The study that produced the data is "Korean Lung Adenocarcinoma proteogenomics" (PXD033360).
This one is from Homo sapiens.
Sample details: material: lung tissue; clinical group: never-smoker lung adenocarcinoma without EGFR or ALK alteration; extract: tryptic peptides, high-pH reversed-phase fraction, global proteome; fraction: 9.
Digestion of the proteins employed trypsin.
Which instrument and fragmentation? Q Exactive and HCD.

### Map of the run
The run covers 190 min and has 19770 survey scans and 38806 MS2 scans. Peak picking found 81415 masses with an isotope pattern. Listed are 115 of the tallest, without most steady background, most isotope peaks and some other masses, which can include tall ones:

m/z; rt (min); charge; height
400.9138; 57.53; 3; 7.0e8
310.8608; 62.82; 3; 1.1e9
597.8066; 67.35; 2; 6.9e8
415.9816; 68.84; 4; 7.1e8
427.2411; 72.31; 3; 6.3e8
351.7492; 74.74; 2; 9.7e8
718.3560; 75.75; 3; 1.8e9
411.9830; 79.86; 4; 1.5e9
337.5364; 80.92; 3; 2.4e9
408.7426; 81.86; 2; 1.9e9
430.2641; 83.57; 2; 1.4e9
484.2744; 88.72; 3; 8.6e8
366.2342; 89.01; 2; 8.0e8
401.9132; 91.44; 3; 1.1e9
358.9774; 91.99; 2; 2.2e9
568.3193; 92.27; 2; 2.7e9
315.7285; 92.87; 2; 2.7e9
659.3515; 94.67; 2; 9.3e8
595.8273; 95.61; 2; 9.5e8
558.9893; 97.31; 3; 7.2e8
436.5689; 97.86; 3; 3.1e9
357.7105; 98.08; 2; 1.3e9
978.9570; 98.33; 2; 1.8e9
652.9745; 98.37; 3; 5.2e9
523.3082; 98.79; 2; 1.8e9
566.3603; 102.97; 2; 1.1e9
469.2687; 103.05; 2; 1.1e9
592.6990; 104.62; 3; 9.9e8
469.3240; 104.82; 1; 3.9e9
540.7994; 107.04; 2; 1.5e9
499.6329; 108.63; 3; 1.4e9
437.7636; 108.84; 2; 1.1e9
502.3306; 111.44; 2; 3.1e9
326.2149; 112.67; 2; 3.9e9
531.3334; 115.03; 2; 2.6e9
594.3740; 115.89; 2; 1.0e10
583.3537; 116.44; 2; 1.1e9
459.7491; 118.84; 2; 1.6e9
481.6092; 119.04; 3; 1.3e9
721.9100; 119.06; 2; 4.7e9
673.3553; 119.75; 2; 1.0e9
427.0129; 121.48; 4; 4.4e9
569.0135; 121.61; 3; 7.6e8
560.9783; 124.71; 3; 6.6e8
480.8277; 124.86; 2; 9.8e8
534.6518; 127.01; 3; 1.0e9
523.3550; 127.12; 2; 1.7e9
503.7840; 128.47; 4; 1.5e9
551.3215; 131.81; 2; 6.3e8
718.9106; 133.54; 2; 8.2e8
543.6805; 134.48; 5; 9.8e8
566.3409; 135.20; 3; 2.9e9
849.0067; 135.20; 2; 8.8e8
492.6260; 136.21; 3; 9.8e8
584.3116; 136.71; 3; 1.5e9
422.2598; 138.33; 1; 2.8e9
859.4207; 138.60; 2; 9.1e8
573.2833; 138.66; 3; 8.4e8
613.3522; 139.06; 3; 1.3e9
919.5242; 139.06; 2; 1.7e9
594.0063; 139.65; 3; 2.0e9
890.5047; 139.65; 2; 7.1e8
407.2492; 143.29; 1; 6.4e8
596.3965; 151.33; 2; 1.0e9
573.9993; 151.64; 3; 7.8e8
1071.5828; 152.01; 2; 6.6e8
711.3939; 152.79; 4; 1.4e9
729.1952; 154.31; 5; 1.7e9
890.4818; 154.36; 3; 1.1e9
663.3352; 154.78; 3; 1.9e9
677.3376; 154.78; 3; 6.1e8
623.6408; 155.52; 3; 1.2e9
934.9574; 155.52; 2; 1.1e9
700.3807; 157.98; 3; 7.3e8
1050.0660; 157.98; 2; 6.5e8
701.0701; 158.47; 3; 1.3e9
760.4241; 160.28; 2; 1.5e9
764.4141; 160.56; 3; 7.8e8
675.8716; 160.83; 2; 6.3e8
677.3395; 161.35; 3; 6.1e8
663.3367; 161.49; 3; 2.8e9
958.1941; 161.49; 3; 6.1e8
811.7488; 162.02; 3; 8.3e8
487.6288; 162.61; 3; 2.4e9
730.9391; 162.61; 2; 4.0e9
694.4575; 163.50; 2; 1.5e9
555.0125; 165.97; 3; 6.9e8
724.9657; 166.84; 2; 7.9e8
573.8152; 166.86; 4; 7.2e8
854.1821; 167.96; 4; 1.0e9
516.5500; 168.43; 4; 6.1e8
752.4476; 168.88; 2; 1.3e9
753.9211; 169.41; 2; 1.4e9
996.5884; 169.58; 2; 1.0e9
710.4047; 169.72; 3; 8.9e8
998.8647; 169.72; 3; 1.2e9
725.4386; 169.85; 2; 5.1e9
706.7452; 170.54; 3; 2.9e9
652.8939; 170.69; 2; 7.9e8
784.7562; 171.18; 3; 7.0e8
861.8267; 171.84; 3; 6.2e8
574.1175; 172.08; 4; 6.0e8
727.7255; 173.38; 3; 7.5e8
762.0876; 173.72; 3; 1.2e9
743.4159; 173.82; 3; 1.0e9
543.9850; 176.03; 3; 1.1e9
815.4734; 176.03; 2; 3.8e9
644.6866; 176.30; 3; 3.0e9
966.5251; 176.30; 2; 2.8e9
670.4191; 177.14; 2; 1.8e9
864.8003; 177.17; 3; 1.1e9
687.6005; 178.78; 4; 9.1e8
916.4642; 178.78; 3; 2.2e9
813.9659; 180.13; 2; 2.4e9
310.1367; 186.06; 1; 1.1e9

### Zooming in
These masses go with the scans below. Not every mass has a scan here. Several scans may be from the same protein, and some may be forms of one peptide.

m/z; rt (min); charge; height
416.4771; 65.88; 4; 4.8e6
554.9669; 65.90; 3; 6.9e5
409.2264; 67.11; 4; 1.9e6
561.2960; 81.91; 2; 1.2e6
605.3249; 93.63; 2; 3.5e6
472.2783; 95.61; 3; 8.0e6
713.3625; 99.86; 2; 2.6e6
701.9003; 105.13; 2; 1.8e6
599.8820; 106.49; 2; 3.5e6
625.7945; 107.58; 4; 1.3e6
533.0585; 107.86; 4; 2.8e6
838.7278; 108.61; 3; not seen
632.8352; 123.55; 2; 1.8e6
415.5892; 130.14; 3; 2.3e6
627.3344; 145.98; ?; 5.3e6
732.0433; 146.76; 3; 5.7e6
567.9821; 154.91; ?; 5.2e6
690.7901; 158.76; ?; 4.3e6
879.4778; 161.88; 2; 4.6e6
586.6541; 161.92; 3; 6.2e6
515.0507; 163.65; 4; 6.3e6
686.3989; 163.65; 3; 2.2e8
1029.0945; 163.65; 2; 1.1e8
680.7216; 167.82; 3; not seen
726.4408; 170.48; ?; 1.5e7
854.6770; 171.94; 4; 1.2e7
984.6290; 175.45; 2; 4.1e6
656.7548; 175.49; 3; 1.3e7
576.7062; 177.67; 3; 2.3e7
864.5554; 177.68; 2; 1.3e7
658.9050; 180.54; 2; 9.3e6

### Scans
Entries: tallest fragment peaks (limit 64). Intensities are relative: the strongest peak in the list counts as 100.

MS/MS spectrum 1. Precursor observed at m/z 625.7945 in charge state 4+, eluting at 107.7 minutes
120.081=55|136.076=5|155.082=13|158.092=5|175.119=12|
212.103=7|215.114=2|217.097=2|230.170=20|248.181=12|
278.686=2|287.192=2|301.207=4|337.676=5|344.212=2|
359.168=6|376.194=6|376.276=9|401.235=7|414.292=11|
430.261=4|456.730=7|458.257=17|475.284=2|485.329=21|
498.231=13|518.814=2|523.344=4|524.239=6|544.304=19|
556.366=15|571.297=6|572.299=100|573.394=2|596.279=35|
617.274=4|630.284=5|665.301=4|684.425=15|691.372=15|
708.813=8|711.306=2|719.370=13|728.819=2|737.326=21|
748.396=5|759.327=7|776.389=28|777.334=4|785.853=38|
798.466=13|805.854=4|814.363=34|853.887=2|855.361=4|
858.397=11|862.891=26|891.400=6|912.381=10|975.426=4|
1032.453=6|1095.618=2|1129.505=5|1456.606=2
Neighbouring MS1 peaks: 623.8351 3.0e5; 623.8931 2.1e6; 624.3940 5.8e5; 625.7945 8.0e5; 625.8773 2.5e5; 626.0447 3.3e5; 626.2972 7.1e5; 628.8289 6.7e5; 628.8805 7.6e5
Ranked matches:
- [TMT6plex]-GGGGNFGPGPGSNFRGGSDGYGSGR | firm
Peak labels:
120.081,F immonium
136.076,Y immonium
155.082,internal GP
158.092,y1-NH3
175.119,y1
212.103,internal GPG
215.114,y2-NH3
230.170,intact tag
287.192,b1
344.212,b2
359.168,y4-NH3
376.194,y4
401.235,b3
430.261,a4
458.257,b4
524.239,y16+++
544.304,a5
572.299,b5
596.279,y6
665.301,y13++
691.372,a6
708.813,y14++
711.306,y7
719.370,b6
728.819,y15-NH3++
737.326,y15++
748.396,a7
776.389,b7
777.334,y16-NH3++
785.853,y16++
805.854,y17-NH3++
814.363,y17++
853.887,y18-H2O++
855.361,y9
862.891,y18++
891.400,y19++
912.381,y10

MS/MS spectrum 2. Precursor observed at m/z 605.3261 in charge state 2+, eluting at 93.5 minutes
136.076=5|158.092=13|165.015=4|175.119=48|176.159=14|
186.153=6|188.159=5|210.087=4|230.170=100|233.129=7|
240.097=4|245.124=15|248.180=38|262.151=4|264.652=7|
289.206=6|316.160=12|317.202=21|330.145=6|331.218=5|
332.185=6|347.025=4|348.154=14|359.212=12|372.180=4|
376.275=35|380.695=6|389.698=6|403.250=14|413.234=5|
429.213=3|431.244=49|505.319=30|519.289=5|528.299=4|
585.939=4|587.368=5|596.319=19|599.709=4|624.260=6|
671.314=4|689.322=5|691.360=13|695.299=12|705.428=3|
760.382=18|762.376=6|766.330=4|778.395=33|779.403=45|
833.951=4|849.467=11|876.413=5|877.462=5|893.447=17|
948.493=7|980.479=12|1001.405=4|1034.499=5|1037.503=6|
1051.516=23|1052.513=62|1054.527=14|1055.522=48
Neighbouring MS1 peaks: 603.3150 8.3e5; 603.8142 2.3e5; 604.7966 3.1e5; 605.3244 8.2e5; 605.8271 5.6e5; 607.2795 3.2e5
Ranked matches:
- [TMT6plex]-SNPYSVASR | firm
Peak labels:
136.076,Y immonium
158.092,y1-NH3
175.119,y1
230.170,intact tag
245.124,y2-NH3
262.151,y2
289.206,a1
316.160,y3-NH3
317.202,b1
330.145,internal PYS-H2O
348.154,internal PYS
403.250,a2
413.234,b2-H2O
431.244,b2
519.289,y5
528.299,b3
596.319,prec-H2O++
691.360,b4
760.382,b5-H2O
762.376,y7-NH3
778.395,b5
779.403,y7
849.467,a6
876.413,y8-NH3
877.462,b6
893.447,y8
948.493,b7

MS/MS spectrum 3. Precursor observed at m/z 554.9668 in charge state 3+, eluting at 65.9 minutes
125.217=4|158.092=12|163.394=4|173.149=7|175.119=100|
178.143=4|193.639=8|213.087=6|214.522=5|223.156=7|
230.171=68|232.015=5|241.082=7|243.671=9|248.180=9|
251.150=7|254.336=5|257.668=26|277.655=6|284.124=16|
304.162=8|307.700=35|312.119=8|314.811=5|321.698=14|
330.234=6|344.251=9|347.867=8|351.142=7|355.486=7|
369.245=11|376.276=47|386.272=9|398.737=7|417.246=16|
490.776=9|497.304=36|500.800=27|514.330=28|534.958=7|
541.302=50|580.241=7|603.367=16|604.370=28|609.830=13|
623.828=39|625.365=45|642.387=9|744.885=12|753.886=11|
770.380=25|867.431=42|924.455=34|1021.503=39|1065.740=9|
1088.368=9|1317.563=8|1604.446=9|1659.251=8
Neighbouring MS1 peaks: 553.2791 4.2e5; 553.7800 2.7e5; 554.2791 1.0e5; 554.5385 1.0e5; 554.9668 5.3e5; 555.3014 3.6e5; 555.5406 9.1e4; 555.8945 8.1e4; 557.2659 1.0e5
Ranked matches:
- [TMT6plex]-RQQPGPSEHIER | firm
Peak labels:
158.092,y1-NH3
175.119,y1
193.639,b1++
223.156,internal HI-CO
230.171,intact tag
251.150,internal HI
257.668,b2++
277.655,y4++
304.162,y2
321.698,b3++
386.272,b1
398.737,b5++
417.246,y3
490.776,b7++
497.304,b2-NH3
514.330,b2
623.828,b9++
625.365,b3-NH3
642.387,b3
744.885,b11++
770.380,y6
867.431,y7
924.455,y8
1021.503,y9

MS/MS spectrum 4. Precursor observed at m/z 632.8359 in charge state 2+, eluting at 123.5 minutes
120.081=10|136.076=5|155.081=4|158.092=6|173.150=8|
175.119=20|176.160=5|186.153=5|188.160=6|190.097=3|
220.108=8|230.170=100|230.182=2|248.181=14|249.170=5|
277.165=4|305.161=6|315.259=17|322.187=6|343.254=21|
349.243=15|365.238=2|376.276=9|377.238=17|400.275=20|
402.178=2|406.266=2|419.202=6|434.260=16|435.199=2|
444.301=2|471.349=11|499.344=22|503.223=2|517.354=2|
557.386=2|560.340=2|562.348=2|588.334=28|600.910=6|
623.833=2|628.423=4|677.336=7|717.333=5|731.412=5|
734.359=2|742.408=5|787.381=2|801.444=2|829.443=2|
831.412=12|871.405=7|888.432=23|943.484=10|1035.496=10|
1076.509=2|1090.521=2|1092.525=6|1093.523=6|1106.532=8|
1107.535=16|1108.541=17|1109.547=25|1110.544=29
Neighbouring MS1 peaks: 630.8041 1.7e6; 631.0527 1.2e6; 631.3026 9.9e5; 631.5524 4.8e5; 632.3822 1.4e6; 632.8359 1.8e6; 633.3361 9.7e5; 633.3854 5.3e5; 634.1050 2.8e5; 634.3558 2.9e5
Ranked matches:
- [TMT6plex]-FGPGPGSNFR | firm
Peak labels:
120.081,F immonium
158.092,y1-NH3
175.119,y1
230.170,intact tag
305.161,y2-NH3
322.187,y2
349.243,a1
377.238,b1
406.266,a2
419.202,y3-NH3
434.260,b2
503.223,internal PGSNF
560.340,a4
588.334,b4
623.833,prec-H2O++
677.336,y6
717.333,y7-NH3
734.359,y7
742.408,b6
801.444,a7
829.443,b7
831.412,y8
871.405,y9-NH3
888.432,y9
943.484,b8

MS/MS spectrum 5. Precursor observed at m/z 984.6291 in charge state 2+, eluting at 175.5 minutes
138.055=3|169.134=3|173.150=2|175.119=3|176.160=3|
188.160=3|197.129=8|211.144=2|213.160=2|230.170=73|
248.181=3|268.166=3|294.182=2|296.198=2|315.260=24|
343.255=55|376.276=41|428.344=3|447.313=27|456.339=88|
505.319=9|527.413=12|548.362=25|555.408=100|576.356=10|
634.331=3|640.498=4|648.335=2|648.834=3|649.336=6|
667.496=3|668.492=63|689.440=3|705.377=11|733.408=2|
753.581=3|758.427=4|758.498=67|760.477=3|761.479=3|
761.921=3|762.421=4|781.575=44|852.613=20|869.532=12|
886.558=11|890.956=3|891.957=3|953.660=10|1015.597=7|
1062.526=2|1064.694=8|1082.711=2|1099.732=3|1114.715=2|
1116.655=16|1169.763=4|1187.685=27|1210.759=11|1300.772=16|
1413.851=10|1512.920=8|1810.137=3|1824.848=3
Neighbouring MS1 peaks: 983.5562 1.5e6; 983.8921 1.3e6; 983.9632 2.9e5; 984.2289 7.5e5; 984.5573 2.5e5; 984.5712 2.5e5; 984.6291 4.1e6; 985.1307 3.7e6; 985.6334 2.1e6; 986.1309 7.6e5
Ranked matches:
- [TMT6plex]-LLVILATEQPLTAK[TMT6plex] | firm
Peak labels:
211.144,internal PL
213.160,internal LV
230.170,intact tag
315.260,a1
343.255,b1
376.276,y1
428.344,a2
447.313,y2
456.339,b2
527.413,a3
548.362,y3
555.408,b3
640.498,a4
668.492,b4
753.581,a5
758.498,y5
781.575,b5
852.613,b6
869.532,y6-NH3
886.558,y6
953.660,b7
1015.597,y7
1064.694,b8-H2O
1082.711,b8
1116.655,y8
1187.685,y9
1210.759,b9
1300.772,y10
1413.851,y11
1512.920,y12

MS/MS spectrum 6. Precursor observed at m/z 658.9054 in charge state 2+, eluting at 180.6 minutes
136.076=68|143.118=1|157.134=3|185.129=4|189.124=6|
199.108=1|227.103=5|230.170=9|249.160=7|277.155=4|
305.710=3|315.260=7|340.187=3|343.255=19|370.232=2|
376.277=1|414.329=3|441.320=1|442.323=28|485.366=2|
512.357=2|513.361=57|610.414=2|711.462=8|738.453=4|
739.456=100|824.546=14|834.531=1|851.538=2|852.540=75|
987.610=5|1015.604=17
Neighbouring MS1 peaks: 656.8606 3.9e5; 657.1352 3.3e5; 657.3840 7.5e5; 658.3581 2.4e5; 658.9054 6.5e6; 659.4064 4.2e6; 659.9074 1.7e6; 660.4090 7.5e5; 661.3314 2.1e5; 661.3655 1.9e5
Ranked matches:
- [TMT6plex]-IVAPELYIAV | firm
Peak labels:
136.076,Y immonium
157.134,internal IA-CO
185.129,internal IA
189.124,y2
199.108,internal PE-CO
227.103,internal PE
230.170,intact tag
249.160,internal LY-CO
277.155,internal LY
315.260,a1
340.187,internal PEL
343.255,b1
414.329,a2
442.323,b2
485.366,a3
513.361,b3
610.414,b4
711.462,a5
739.456,b5
824.546,a6
834.531,b6-H2O
852.540,b6
987.610,a7
1015.604,b7

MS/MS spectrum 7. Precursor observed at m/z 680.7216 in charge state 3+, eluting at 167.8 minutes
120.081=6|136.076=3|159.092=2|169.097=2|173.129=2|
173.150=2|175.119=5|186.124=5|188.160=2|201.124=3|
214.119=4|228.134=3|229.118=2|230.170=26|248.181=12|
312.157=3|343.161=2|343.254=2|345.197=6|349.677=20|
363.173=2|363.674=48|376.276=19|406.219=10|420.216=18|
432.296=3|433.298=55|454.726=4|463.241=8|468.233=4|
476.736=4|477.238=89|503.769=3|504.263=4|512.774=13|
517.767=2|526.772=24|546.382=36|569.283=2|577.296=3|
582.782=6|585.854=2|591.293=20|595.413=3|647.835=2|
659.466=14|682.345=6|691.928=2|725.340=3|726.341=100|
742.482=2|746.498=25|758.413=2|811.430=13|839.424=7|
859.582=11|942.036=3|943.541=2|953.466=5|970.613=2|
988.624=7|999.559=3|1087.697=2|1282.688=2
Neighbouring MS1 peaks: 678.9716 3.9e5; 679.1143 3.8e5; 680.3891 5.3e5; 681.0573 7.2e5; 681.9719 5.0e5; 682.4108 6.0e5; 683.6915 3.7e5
Ranked matches:
- [TMT6plex]-DFN[Ammonia-loss]HINVELSLLGK[TMT6plex] | fair
Peak labels:
120.081,F immonium
173.129,internal LS-CO
186.124,internal NV-CO
201.124,internal LS
214.119,internal NV
228.134,internal IN
229.118,internal VE
230.170,intact tag
343.161,internal NVE
345.197,b1
363.674,b4++
376.276,y1
420.216,b5++
433.298,y2
468.233,b6-H2O++
477.238,b6++
517.767,b7-H2O++
526.772,b7++
546.382,y3
582.782,b8-NH3++
591.293,b8++
647.835,b9++
659.466,y4
682.345,b10-H2O++
726.341,b4
746.498,y5
811.430,a5
839.424,b5
859.582,y6
953.466,b6
970.613,y7-H2O
988.624,y7
1087.697,y8

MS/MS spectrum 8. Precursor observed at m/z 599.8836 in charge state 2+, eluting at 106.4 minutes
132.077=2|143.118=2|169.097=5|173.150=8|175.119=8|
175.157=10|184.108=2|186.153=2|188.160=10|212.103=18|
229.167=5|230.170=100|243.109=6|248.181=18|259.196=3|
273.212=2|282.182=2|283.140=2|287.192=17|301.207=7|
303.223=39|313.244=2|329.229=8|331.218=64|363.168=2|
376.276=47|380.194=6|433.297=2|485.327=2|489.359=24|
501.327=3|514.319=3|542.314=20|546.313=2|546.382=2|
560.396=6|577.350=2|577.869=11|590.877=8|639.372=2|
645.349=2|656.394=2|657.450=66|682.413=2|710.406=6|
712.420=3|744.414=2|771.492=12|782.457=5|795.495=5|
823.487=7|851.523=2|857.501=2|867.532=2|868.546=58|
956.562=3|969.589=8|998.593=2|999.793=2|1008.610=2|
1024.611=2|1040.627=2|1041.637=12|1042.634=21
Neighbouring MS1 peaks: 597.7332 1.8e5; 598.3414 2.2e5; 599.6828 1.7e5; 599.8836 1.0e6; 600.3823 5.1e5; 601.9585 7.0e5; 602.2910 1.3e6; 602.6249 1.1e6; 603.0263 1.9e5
Ranked matches:
- [TMT6plex]-TPNPALK[TMT6plex] | firm
Peak labels:
169.097,internal PA
184.108,internal PN-CO
212.103,internal PN
230.170,intact tag
282.182,internal PAL
283.140,internal NPA
303.223,a1
329.229,y4++
331.218,b1
376.276,y1
380.194,internal PNPA
489.359,y2
514.319,a3
542.314,b3
560.396,y3
590.877,prec-H2O++
639.372,b4
657.450,y4
682.413,a5
710.406,b5
771.492,y5
795.495,a6
823.487,b6
851.523,y6-NH3
868.546,y6

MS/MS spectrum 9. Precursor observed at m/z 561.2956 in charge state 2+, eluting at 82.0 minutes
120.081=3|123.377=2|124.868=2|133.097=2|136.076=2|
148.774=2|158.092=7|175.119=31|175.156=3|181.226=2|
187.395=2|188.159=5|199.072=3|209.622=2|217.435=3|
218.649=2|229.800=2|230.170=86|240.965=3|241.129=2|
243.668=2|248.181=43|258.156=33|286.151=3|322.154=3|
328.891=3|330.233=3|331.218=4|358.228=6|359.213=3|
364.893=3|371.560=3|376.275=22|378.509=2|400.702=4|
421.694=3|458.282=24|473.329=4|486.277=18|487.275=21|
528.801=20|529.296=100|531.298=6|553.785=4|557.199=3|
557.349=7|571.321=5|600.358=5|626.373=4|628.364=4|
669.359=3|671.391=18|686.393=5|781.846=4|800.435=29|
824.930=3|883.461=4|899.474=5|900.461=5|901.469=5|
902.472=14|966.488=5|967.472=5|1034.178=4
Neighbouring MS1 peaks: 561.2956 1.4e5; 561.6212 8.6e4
Ranked matches:
- [TMT6plex]-QEIAEM[Oxidation]R | firm
Peak labels:
158.092,y1-NH3
175.119,y1
230.170,intact tag
258.156,y2-CH4SO
322.154,y2
330.233,a1
358.228,b1
487.275,b2
529.296,prec-CH4SO++
571.321,y5-CH4SO
600.358,b3
671.391,b4
800.435,b5

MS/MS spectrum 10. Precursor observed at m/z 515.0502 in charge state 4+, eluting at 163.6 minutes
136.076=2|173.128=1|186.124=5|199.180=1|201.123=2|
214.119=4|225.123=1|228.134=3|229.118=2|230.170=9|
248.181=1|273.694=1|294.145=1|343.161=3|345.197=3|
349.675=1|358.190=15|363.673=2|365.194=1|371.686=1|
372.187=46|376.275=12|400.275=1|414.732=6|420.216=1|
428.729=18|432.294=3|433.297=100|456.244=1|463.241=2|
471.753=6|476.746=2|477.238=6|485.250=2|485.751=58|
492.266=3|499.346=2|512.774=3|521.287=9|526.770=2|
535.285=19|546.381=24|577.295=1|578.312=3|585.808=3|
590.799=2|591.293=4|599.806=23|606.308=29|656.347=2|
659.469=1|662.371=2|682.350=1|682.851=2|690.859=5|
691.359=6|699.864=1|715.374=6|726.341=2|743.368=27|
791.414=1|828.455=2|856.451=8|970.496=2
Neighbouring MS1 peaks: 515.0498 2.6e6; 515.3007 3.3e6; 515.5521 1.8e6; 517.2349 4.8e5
Ranked matches:
- [TMT6plex]-DFNHINVELSLLGK[TMT6plex] | firm
Peak labels:
173.128,internal LS-CO
186.124,internal NV-CO
201.123,internal LS
214.119,internal NV
228.134,internal IN
229.118,internal VE
230.170,intact tag
273.694,y3++
343.161,internal NVE
345.197,b1
363.673,b4-NH3++
365.194,internal NHI
372.187,b4++
376.275,y1
420.216,b5-NH3++
428.729,b5++
433.297,y2
456.244,internal INVE
476.746,b6-H2O++
477.238,b6-NH3++
485.751,b6++
492.266,b2
526.770,b7-NH3++
535.285,b7++
546.381,y3
578.312,a3
590.799,b8-H2O++
591.293,b8-NH3++
599.806,b8++
606.308,b3
656.347,b9++
659.469,y4
690.859,b10-H2O++
691.359,b10-H2O++ isotope
699.864,b10++
715.374,a4
726.341,b4-NH3
743.368,b4
828.455,a5
856.451,b5
970.496,b6

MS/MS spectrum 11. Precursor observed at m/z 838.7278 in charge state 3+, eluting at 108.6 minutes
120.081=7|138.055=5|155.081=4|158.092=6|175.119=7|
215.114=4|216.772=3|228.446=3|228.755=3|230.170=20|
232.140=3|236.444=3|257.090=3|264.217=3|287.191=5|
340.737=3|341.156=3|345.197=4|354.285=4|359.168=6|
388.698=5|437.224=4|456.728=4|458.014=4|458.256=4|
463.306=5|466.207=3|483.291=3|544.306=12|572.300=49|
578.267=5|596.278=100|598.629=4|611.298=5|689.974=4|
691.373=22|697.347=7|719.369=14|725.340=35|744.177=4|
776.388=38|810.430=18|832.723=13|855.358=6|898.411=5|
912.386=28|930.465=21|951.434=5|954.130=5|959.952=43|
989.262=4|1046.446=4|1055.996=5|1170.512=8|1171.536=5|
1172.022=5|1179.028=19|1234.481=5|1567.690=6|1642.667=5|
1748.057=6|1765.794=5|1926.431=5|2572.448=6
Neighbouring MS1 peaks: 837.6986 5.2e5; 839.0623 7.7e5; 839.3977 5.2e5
Ranked matches:
- [TMT6plex]-GGGGNFGPGPGSNFR[Methyl]GGSDGYGSGR | speculative
Peak labels:
120.081,F immonium
155.081,internal GP
158.092,y1-NH3
175.119,y1
215.114,y2-NH3
230.170,intact tag
232.140,y2
287.191,b1
359.168,y4-NH3
458.256,b4
544.306,a5
572.300,b5
578.267,y6-H2O
596.278,y6
691.373,a6
719.369,b6
776.388,b7
832.723,prec-H2O+++
855.358,y9
898.411,y19++
912.386,y10
930.465,b9
951.434,b19-NH3++
959.952,b19++
1567.690,y16-NH3

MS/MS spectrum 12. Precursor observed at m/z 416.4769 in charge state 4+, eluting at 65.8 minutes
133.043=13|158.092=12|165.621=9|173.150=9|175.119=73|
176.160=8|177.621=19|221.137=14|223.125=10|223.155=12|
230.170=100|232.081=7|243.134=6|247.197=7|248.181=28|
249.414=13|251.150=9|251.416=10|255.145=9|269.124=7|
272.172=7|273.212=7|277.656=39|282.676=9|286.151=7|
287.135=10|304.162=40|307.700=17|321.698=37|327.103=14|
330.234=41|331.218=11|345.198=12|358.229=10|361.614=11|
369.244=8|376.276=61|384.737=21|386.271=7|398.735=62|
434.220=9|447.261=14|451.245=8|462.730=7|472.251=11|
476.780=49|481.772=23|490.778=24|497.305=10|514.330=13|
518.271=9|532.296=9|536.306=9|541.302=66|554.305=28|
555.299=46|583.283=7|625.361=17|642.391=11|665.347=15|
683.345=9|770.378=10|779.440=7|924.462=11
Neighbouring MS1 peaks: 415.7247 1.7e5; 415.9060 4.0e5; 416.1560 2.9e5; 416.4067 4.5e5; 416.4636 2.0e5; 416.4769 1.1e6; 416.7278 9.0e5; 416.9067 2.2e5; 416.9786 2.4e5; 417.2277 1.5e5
Same neutral mass as scan 3, in a different charge state and at about the same time. Shared peaks include that scan's b3++, b5++, b7++, y1, y2, y4++, y6 and y8.
Ranked matches:
- [TMT6plex]-RQQPGPSEHIER | firm
Peak labels:
158.092,y1-NH3
175.119,y1
223.155,internal HI-CO
230.170,intact tag
243.134,internal IE
251.150,internal HI
277.656,y4++
286.151,y2-H2O
287.135,y2-NH3
304.162,y2
321.698,b3++
386.271,b1
398.735,b5++
434.220,y7++
447.261,b6++
462.730,y8++
481.772,b7-H2O++
490.778,b7++
497.305,b2-NH3
514.330,b2
554.305,y4
555.299,b8++
625.361,b3-NH3
642.391,b3
683.345,y5
770.378,y6
779.440,b5-NH3
924.462,y8

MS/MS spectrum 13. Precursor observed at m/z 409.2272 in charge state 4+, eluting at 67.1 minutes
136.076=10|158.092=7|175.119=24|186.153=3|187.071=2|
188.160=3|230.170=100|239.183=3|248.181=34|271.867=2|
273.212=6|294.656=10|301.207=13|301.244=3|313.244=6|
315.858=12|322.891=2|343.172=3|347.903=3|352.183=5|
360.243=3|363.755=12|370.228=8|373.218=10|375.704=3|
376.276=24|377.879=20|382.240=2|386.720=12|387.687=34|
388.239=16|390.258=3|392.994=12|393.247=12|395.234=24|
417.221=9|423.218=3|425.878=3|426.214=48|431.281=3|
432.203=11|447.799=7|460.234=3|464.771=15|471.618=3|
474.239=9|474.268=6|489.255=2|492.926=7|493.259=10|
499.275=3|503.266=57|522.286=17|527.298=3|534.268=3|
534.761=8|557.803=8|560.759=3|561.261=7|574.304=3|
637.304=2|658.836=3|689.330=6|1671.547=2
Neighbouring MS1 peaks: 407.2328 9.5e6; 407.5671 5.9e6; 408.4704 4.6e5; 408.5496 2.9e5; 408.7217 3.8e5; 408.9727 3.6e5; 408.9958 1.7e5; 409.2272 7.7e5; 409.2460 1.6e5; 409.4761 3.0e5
Ranked matches:
- [TMT6plex]-ASDADRPC[Carbamidomethyl]RK[TMT6plex] | good
Peak labels:
230.170,intact tag
273.212,a1
301.207,b1
315.858,y5+++
343.172,internal ADR
360.243,a2
370.228,b2-H2O
376.276,y1
377.879,y7+++
386.720,y4-NH3++
388.239,b2
395.234,y4++
423.218,b6++
464.771,y5-NH3++
503.266,b3
522.286,y6-NH3++
557.803,y7-NH3++
574.304,b4
658.836,y9-NH3++
689.330,b5

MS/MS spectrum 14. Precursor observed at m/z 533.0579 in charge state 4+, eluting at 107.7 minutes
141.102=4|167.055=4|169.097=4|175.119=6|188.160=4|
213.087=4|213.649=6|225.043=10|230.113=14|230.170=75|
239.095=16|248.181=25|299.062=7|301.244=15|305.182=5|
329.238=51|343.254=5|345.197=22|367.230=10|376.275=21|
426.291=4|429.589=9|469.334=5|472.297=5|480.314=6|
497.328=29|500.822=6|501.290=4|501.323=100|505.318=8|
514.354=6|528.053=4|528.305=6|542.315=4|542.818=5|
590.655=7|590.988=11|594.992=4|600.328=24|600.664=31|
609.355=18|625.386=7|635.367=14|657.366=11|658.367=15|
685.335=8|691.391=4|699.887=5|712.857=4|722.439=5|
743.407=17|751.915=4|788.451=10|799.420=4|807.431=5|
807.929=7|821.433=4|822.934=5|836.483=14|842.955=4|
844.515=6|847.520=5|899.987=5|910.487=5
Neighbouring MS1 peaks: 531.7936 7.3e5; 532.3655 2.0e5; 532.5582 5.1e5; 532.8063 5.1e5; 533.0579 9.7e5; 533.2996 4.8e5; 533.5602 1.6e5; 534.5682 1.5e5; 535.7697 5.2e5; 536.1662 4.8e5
Ranked matches:
- [TMT6plex]-VPAQSESVRRPWEK[TMT6plex] picked at isotope +2 | firm
Peak labels:
230.170,intact tag
301.244,a1
329.238,b1
376.275,y1
426.291,b2
429.589,y8+++
469.334,a3
497.328,b3
505.318,y2
528.053,prec-H2O++++
528.305,prec-NH3++++
542.315,y6-NH3++
542.818,y6-NH3++ isotope
600.328,y13+++
600.664,y13+++ isotope
625.386,b4
635.367,y8-NH3++
691.391,y3
699.887,y9-NH3++
743.407,y10-NH3++
751.915,y10++
788.451,y4
807.431,y11-NH3++
807.929,y11-NH3++ isotope
842.955,y12-NH3++
899.987,y13++
910.487,b7-H2O

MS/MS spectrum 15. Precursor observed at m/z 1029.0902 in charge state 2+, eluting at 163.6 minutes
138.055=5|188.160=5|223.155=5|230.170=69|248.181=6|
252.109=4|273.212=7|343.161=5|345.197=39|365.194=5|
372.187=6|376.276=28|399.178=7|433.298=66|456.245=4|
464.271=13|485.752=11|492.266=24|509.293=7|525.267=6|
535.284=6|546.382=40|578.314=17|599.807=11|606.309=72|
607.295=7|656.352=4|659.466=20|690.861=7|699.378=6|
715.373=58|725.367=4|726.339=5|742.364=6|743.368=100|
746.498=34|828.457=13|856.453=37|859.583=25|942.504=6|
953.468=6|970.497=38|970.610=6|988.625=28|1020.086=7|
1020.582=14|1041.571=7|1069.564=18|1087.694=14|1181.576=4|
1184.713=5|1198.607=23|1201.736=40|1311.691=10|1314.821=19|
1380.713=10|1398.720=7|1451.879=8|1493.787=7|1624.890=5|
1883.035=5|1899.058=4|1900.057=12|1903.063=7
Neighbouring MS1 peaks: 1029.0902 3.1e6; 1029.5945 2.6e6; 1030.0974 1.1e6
Same neutral mass as scan 10, in a different charge state and at about the same time. The peaks in common include scan 10's b6, b7++, b8++, b9++, y1, y2, y3 and y4.
Ranked matches:
- [TMT6plex]-DFNHINVELSLLGK[TMT6plex] | firm
Peak labels:
230.170,intact tag
252.109,internal NH
343.161,internal NVE
345.197,b1
365.194,internal NHI
376.276,y1
399.178,internal FNH
433.298,y2
456.245,internal INVE
464.271,a2
492.266,b2
535.284,b7++
546.382,y3
578.314,a3
599.807,b8++
606.309,b3
656.352,b9++
659.466,y4
690.861,b10-H2O++
715.373,a4
726.339,b4-NH3
743.368,b4
746.498,y5
828.457,a5
856.453,b5
859.583,y6
942.504,a6
953.468,b6-NH3
970.497,b6
970.610,y7-H2O
988.625,y7
1020.086,prec-H2O++
1020.582,prec-NH3++
1041.571,a7
1069.564,b7
1087.694,y8
1181.576,b8-NH3
1184.713,y9-NH3
1198.607,b8
1201.736,y9
1311.691,b9
1314.821,y10
1380.713,b10-H2O
1398.720,b10
1451.879,y11
1493.787,b11-H2O
1624.890,b12

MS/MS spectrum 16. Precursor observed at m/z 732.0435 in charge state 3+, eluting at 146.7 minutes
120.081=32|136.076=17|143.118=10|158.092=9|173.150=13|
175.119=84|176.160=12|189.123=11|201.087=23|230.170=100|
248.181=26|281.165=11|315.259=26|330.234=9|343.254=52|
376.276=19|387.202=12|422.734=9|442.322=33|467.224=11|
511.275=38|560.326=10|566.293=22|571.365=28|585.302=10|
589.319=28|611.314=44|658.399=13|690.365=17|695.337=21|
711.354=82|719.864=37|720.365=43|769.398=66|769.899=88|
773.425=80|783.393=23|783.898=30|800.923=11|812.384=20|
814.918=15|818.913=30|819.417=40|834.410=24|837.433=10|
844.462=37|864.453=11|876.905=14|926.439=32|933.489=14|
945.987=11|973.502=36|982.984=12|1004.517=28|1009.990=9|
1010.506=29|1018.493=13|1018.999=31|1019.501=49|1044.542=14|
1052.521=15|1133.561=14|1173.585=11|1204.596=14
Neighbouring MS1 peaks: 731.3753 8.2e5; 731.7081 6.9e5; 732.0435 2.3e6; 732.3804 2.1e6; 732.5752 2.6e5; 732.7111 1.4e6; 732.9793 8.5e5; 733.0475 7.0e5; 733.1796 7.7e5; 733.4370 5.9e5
Ranked matches:
- [TMT6plex]-LVESDAEAEAVREVYER | firm
Peak labels:
136.076,Y immonium
158.092,y1-NH3
175.119,y1
201.087,internal AE
230.170,intact tag
315.259,a1
343.254,b1
442.322,b2
467.224,y3
511.275,y8++
566.293,y4
571.365,b3
611.314,y10++
658.399,b4
695.337,y5
711.354,y12++
773.425,b5
812.384,y14++
814.918,b13++
834.410,y6-NH3
844.462,b6
864.453,b14++
876.905,y15++
926.439,y16++
945.987,b15++
973.502,b7
1004.517,y8-NH3
1010.506,b16++
1044.542,b8
1133.561,y9-NH3
1173.585,b9
1204.596,y10-NH3

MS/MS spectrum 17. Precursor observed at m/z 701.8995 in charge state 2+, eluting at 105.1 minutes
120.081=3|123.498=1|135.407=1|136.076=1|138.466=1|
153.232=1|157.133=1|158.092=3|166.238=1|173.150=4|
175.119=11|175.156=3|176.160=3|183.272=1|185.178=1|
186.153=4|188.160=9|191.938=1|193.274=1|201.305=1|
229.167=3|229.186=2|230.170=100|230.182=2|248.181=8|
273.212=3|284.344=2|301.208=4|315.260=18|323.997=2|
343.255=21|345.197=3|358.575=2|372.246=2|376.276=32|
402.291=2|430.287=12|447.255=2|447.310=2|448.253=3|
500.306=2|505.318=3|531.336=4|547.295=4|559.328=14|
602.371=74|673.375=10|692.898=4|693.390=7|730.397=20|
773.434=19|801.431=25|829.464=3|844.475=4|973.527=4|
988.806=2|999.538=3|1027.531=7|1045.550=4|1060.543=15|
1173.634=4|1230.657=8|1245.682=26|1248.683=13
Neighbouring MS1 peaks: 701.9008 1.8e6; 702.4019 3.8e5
Ranked matches:
- [TMT6plex]-LSENGAPEK[TMT6plex] | firm
Peak labels:
230.170,intact tag
315.260,a1
343.255,b1
376.276,y1
402.291,a2
430.287,b2
505.318,y2
531.336,a3
559.328,b3
602.371,y3
673.375,b4
692.898,prec-H2O++
693.390,prec-NH3++
730.397,b5
773.434,a6
801.431,b6
844.475,y6
973.527,y7
999.538,a8
1027.531,b8
1060.543,y8

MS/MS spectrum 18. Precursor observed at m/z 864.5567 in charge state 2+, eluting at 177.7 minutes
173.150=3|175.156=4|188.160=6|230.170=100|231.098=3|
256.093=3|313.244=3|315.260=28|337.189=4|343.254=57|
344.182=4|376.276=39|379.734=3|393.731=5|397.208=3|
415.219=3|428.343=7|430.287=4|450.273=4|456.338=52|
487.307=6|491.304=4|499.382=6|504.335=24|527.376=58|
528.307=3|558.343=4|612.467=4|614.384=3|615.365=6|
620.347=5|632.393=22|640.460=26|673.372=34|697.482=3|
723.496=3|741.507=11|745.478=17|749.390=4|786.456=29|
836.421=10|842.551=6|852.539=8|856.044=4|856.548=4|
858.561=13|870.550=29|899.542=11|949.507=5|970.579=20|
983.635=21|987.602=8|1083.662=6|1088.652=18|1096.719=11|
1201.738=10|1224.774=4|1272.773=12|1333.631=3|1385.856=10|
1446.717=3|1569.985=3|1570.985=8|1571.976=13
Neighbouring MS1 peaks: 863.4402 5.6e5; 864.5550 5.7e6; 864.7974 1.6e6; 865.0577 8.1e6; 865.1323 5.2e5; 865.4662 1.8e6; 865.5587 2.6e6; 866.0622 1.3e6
Ranked matches:
- [TMT6plex]-LLAITELLQQK[TMT6plex] | firm
Peak labels:
230.170,intact tag
231.098,internal TE
315.260,a1
343.254,b1
344.182,internal ITE
376.276,y1
415.219,internal AITE
428.343,a2
456.338,b2
487.307,y2-NH3
499.382,a3
504.335,y2
527.376,b3
612.467,a4
614.384,y3-H2O
615.365,y3-NH3
632.393,y3
640.460,b4
723.496,b5-H2O
741.507,b5
745.478,y4
842.551,a6
852.539,b6-H2O
856.044,prec-NH3++
856.548,prec-NH3++ isotope
858.561,y5
870.550,b6
970.579,y6-NH3
983.635,b7
987.602,y6
1088.652,y7
1096.719,b8
1201.738,y8
1224.774,b9
1272.773,y9
1385.856,y10

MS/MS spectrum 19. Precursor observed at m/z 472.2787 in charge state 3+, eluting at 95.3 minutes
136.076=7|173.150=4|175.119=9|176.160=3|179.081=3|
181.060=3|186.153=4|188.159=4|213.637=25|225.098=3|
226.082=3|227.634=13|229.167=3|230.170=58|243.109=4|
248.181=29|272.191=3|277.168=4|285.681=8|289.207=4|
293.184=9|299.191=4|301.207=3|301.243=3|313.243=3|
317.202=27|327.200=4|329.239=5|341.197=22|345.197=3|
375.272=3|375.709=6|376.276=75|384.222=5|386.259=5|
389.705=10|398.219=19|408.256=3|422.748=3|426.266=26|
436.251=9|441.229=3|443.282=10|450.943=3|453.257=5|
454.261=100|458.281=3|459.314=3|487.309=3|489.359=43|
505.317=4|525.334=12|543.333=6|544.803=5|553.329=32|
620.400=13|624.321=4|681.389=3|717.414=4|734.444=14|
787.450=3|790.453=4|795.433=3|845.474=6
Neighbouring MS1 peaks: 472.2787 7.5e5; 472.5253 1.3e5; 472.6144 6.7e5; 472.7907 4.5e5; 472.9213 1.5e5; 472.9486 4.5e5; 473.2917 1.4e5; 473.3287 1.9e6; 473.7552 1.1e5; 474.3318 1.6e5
Ranked matches:
- [TMT6plex]-SHVQNMIK[TMT6plex] | firm
Peak labels:
227.634,b2++
230.170,intact tag
243.109,internal QN
277.168,b3++
289.207,a1
317.202,b1
341.197,b4++
376.276,y1
389.705,b5-NH3++
398.219,b5++
426.266,a2
436.251,b2-H2O
454.261,b2
489.359,y2
525.334,a3
553.329,b3
620.400,y3
681.389,b4
717.414,y4-NH3
734.444,y4
795.433,b5
845.474,y5-NH3

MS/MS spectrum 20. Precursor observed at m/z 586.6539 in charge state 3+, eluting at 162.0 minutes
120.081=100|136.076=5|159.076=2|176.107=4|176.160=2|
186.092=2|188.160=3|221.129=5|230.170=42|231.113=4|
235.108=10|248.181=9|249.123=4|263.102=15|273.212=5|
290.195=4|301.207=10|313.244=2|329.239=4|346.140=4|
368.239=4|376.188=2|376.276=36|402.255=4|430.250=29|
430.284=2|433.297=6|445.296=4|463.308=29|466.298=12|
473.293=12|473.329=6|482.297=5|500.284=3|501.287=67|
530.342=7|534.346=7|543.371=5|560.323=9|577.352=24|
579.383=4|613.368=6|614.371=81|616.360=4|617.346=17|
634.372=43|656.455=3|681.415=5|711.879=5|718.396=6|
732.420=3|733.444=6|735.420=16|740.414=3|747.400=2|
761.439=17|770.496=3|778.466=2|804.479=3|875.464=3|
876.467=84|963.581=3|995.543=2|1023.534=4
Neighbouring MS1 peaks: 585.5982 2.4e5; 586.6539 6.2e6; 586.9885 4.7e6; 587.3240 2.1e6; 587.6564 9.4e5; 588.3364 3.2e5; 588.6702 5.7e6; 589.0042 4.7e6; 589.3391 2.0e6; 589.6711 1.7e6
Ranked matches:
- [TMT6plex]-AEALFDFTGNSK[TMT6plex] | firm
Peak labels:
120.081,F immonium
159.076,internal TG
221.129,internal FT-CO
230.170,intact tag
231.113,internal FT-H2O
235.108,internal FD-CO
249.123,internal FT
263.102,internal FD
273.212,a1
301.207,b1
376.188,internal LFD
376.276,y1
402.255,a2
430.250,b2
445.296,y2-H2O
463.308,y2
473.293,a3
501.287,b3
560.323,y3-NH3
577.352,y3
614.371,b4
616.360,y4-H2O
617.346,y4-NH3
634.372,y4
718.396,y5-NH3
733.444,a5
735.420,y5
761.439,b5
876.467,b6
995.543,a7
1023.534,b7

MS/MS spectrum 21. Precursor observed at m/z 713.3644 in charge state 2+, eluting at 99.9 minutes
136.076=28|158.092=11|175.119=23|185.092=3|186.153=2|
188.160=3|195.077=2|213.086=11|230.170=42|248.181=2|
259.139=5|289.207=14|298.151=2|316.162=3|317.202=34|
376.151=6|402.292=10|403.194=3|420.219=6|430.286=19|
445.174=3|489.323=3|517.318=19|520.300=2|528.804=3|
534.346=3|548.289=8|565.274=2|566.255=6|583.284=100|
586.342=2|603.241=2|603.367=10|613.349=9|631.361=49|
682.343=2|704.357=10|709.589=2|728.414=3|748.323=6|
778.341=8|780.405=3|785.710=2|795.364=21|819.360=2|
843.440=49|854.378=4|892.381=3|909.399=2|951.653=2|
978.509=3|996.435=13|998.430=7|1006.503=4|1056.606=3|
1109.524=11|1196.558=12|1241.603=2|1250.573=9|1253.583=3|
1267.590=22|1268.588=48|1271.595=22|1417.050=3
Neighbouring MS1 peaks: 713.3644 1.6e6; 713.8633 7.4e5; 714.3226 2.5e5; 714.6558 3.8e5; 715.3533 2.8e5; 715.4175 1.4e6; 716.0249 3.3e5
Ranked matches:
- [TMT6plex]-SLSNPDYSGTR | firm
Peak labels:
136.076,Y immonium
158.092,y1-NH3
175.119,y1
185.092,internal PD-CO
213.086,internal PD
230.170,intact tag
259.139,y2-NH3
289.207,a1
316.162,y3-NH3
317.202,b1
376.151,internal PDY
402.292,a2
403.194,y4-NH3
420.219,y4
430.286,b2
489.323,a3
517.318,b3
565.274,y5-H2O
566.255,y5-NH3
583.284,y5
603.367,a4
613.349,b4-H2O
631.361,b4
704.357,prec-H2O++
728.414,b5
778.341,y7-NH3
795.364,y7
843.440,b6
892.381,y8-NH3
909.399,y8
978.509,a7
996.435,y9
1006.503,b7
1109.524,y10

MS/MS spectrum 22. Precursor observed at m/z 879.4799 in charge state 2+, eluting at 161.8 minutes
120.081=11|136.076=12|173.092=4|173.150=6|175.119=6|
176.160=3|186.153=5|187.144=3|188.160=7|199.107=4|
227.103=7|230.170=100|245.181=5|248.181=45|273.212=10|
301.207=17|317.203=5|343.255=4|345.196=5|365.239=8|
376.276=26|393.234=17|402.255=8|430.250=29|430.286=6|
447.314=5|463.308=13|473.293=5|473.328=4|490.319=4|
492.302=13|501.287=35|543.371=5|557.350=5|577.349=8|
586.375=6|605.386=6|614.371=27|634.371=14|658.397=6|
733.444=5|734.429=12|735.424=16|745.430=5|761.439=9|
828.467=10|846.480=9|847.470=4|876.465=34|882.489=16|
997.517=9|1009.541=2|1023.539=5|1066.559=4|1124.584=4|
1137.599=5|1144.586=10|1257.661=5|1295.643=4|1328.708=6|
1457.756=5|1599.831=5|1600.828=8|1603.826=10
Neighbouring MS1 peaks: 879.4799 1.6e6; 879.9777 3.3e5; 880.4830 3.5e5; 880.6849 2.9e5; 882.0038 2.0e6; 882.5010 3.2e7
The same neutral mass as scan 20, at another charge and at about the same time. The peaks in common include scan 20's b5, b6, b7, y1, y2, y3, y4 and y5.
Ranked matches:
- [TMT6plex]-AEALFDFTGNSK[TMT6plex] | firm
Peak labels:
120.081,F immonium
230.170,intact tag
273.212,a1
301.207,b1
376.276,y1
402.255,a2
430.250,b2
463.308,y2
473.293,a3
501.287,b3
577.349,y3
586.375,a4
614.371,b4
634.371,y4
733.444,a5
735.424,y5
761.439,b5
876.465,b6
882.489,y6
997.517,y7
1023.539,b7
1124.584,b8
1144.586,y8
1257.661,y9
1295.643,b10
1328.708,y10
1457.756,y11

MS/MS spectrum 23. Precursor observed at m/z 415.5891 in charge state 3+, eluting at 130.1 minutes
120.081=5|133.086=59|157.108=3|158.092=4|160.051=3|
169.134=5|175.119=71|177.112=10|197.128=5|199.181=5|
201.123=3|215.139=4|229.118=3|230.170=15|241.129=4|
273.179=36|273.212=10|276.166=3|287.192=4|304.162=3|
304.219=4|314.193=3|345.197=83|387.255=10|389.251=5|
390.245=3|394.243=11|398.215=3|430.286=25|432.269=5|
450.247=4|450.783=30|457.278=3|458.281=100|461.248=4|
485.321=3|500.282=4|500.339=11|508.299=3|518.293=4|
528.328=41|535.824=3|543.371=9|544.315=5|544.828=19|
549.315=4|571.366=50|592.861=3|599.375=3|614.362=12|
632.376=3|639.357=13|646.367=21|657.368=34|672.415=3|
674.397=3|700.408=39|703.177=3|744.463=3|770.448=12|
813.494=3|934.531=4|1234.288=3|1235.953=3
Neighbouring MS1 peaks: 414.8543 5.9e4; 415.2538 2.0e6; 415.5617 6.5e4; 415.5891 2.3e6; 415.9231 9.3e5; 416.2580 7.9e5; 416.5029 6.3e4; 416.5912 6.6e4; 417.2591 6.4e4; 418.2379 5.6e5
Ranked matches:
- [TMT6plex]-DLLELTRR | firm
Peak labels:
157.108,y1-H2O
158.092,y1-NH3
175.119,y1
197.128,internal LT-H2O
215.139,internal LT
230.170,intact tag
273.179,y4++
314.193,y2-NH3
345.197,b1
394.243,y6++
430.286,a2
432.269,y3
450.783,y7++
458.281,b2
500.282,internal ELTR
528.328,y4-NH3
535.824,b7++
543.371,a3
571.366,b3
657.368,y5-NH3
672.415,a4
674.397,y5
700.408,b4
770.448,y6-NH3
813.494,b5

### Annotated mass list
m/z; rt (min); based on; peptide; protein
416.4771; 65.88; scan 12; [TMT6plex]-RQQPGPSEHIER; VASP
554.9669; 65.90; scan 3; [TMT6plex]-RQQPGPSEHIER; VASP
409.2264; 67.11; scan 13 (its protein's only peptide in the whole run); [TMT6plex]-ASDADRPC[Carbamidomethyl]RK[TMT6plex]; METTL3 (rests on one peptide)
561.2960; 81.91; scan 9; [TMT6plex]-QEIAEM[Oxidation]R; NCF4
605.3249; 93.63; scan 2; [TMT6plex]-SNPYSVASR; TMC5
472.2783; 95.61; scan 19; [TMT6plex]-SHVQNMIK[TMT6plex]; RPL9
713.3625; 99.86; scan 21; [TMT6plex]-SLSNPDYSGTR; TMC5
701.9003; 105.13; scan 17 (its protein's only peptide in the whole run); [TMT6plex]-LSENGAPEK[TMT6plex]; HAPLN3 (rests on one peptide)
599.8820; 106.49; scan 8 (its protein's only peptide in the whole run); [TMT6plex]-TPNPALK[TMT6plex]; CSPG4 (rests on one peptide)
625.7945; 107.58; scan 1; [TMT6plex]-GGGGNFGPGPGSNFRGGSDGYGSGR; HNRNPA2B1
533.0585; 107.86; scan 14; [TMT6plex]-VPAQSESVRRPWEK[TMT6plex] picked at isotope +2; VASP
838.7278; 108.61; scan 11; [TMT6plex]-GGGGNFGPGPGSNFR[Methyl]GGSDGYGSGR (only a guess); HNRNPA2B1, if the peptide is right
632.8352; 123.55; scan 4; [TMT6plex]-FGPGPGSNFR; HNRNPA2B1
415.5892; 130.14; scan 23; [TMT6plex]-DLLELTRR; NCF4
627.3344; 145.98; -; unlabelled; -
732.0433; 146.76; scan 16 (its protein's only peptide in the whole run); [TMT6plex]-LVESDAEAEAVREVYER; CRNKL1 (rests on one peptide)
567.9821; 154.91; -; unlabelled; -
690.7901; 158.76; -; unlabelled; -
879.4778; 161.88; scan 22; [TMT6plex]-AEALFDFTGNSK[TMT6plex]; NCF4
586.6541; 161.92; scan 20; [TMT6plex]-AEALFDFTGNSK[TMT6plex]; NCF4
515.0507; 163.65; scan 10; [TMT6plex]-DFNHINVELSLLGK[TMT6plex]; RPL9
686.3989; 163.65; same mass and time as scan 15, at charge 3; [TMT6plex]-DFNHINVELSLLGK[TMT6plex]; RPL9
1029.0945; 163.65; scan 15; [TMT6plex]-DFNHINVELSLLGK[TMT6plex]; RPL9
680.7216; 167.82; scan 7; [TMT6plex]-DFN[Ammonia-loss]HINVELSLLGK[TMT6plex] (uncertain); RPL9, if the peptide is right
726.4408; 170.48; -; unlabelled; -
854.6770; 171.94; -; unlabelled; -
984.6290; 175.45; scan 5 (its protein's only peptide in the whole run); [TMT6plex]-LLVILATEQPLTAK[TMT6plex]; SIL1 (rests on one peptide)
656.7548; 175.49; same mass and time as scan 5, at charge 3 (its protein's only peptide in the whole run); [TMT6plex]-LLVILATEQPLTAK[TMT6plex]; SIL1 (rests on one peptide)
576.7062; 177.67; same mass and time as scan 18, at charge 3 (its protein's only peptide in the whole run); [TMT6plex]-LLAITELLQQK[TMT6plex]; RASA1 (rests on one peptide)
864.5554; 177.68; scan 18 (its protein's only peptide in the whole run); [TMT6plex]-LLAITELLQQK[TMT6plex]; RASA1 (rests on one peptide)
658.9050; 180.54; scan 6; [TMT6plex]-IVAPELYIAV; ETFA

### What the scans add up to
- Scans 1 and 4: 2 peptides of Heterogeneous nuclear ribonucleoproteins A2/B1 (HNRNPA2B1, P22626). These scans cover residues 214-238 of its 353 residues. Scan 11 may belong here too.
- Scans 2 and 21: 2 peptides of Transmembrane channel-like protein 5 (TMC5, Q6UXY8). These scans cover residues 52-60 and 77-87 of its 1006 residues.
- Scans 3, 12 and 14: 2 peptides of Vasodilator-stimulated phosphoprotein (VASP, P50552). These scans cover residues 143-154 and 299-312 of its 380 residues.
- Scans 9, 20, 22 and 23: 3 peptides of Neutrophil cytosol factor 4 (NCF4, Q15080). These scans cover residues 99-105, 175-186 and 269-276 of its 339 residues.
- Scans 10, 15 and 19: 2 peptides of Large ribosomal subunit protein uL6 (RPL9, P32969). These scans cover residues 37-50 and 75-82 of its 192 residues. Scan 7 may belong here too.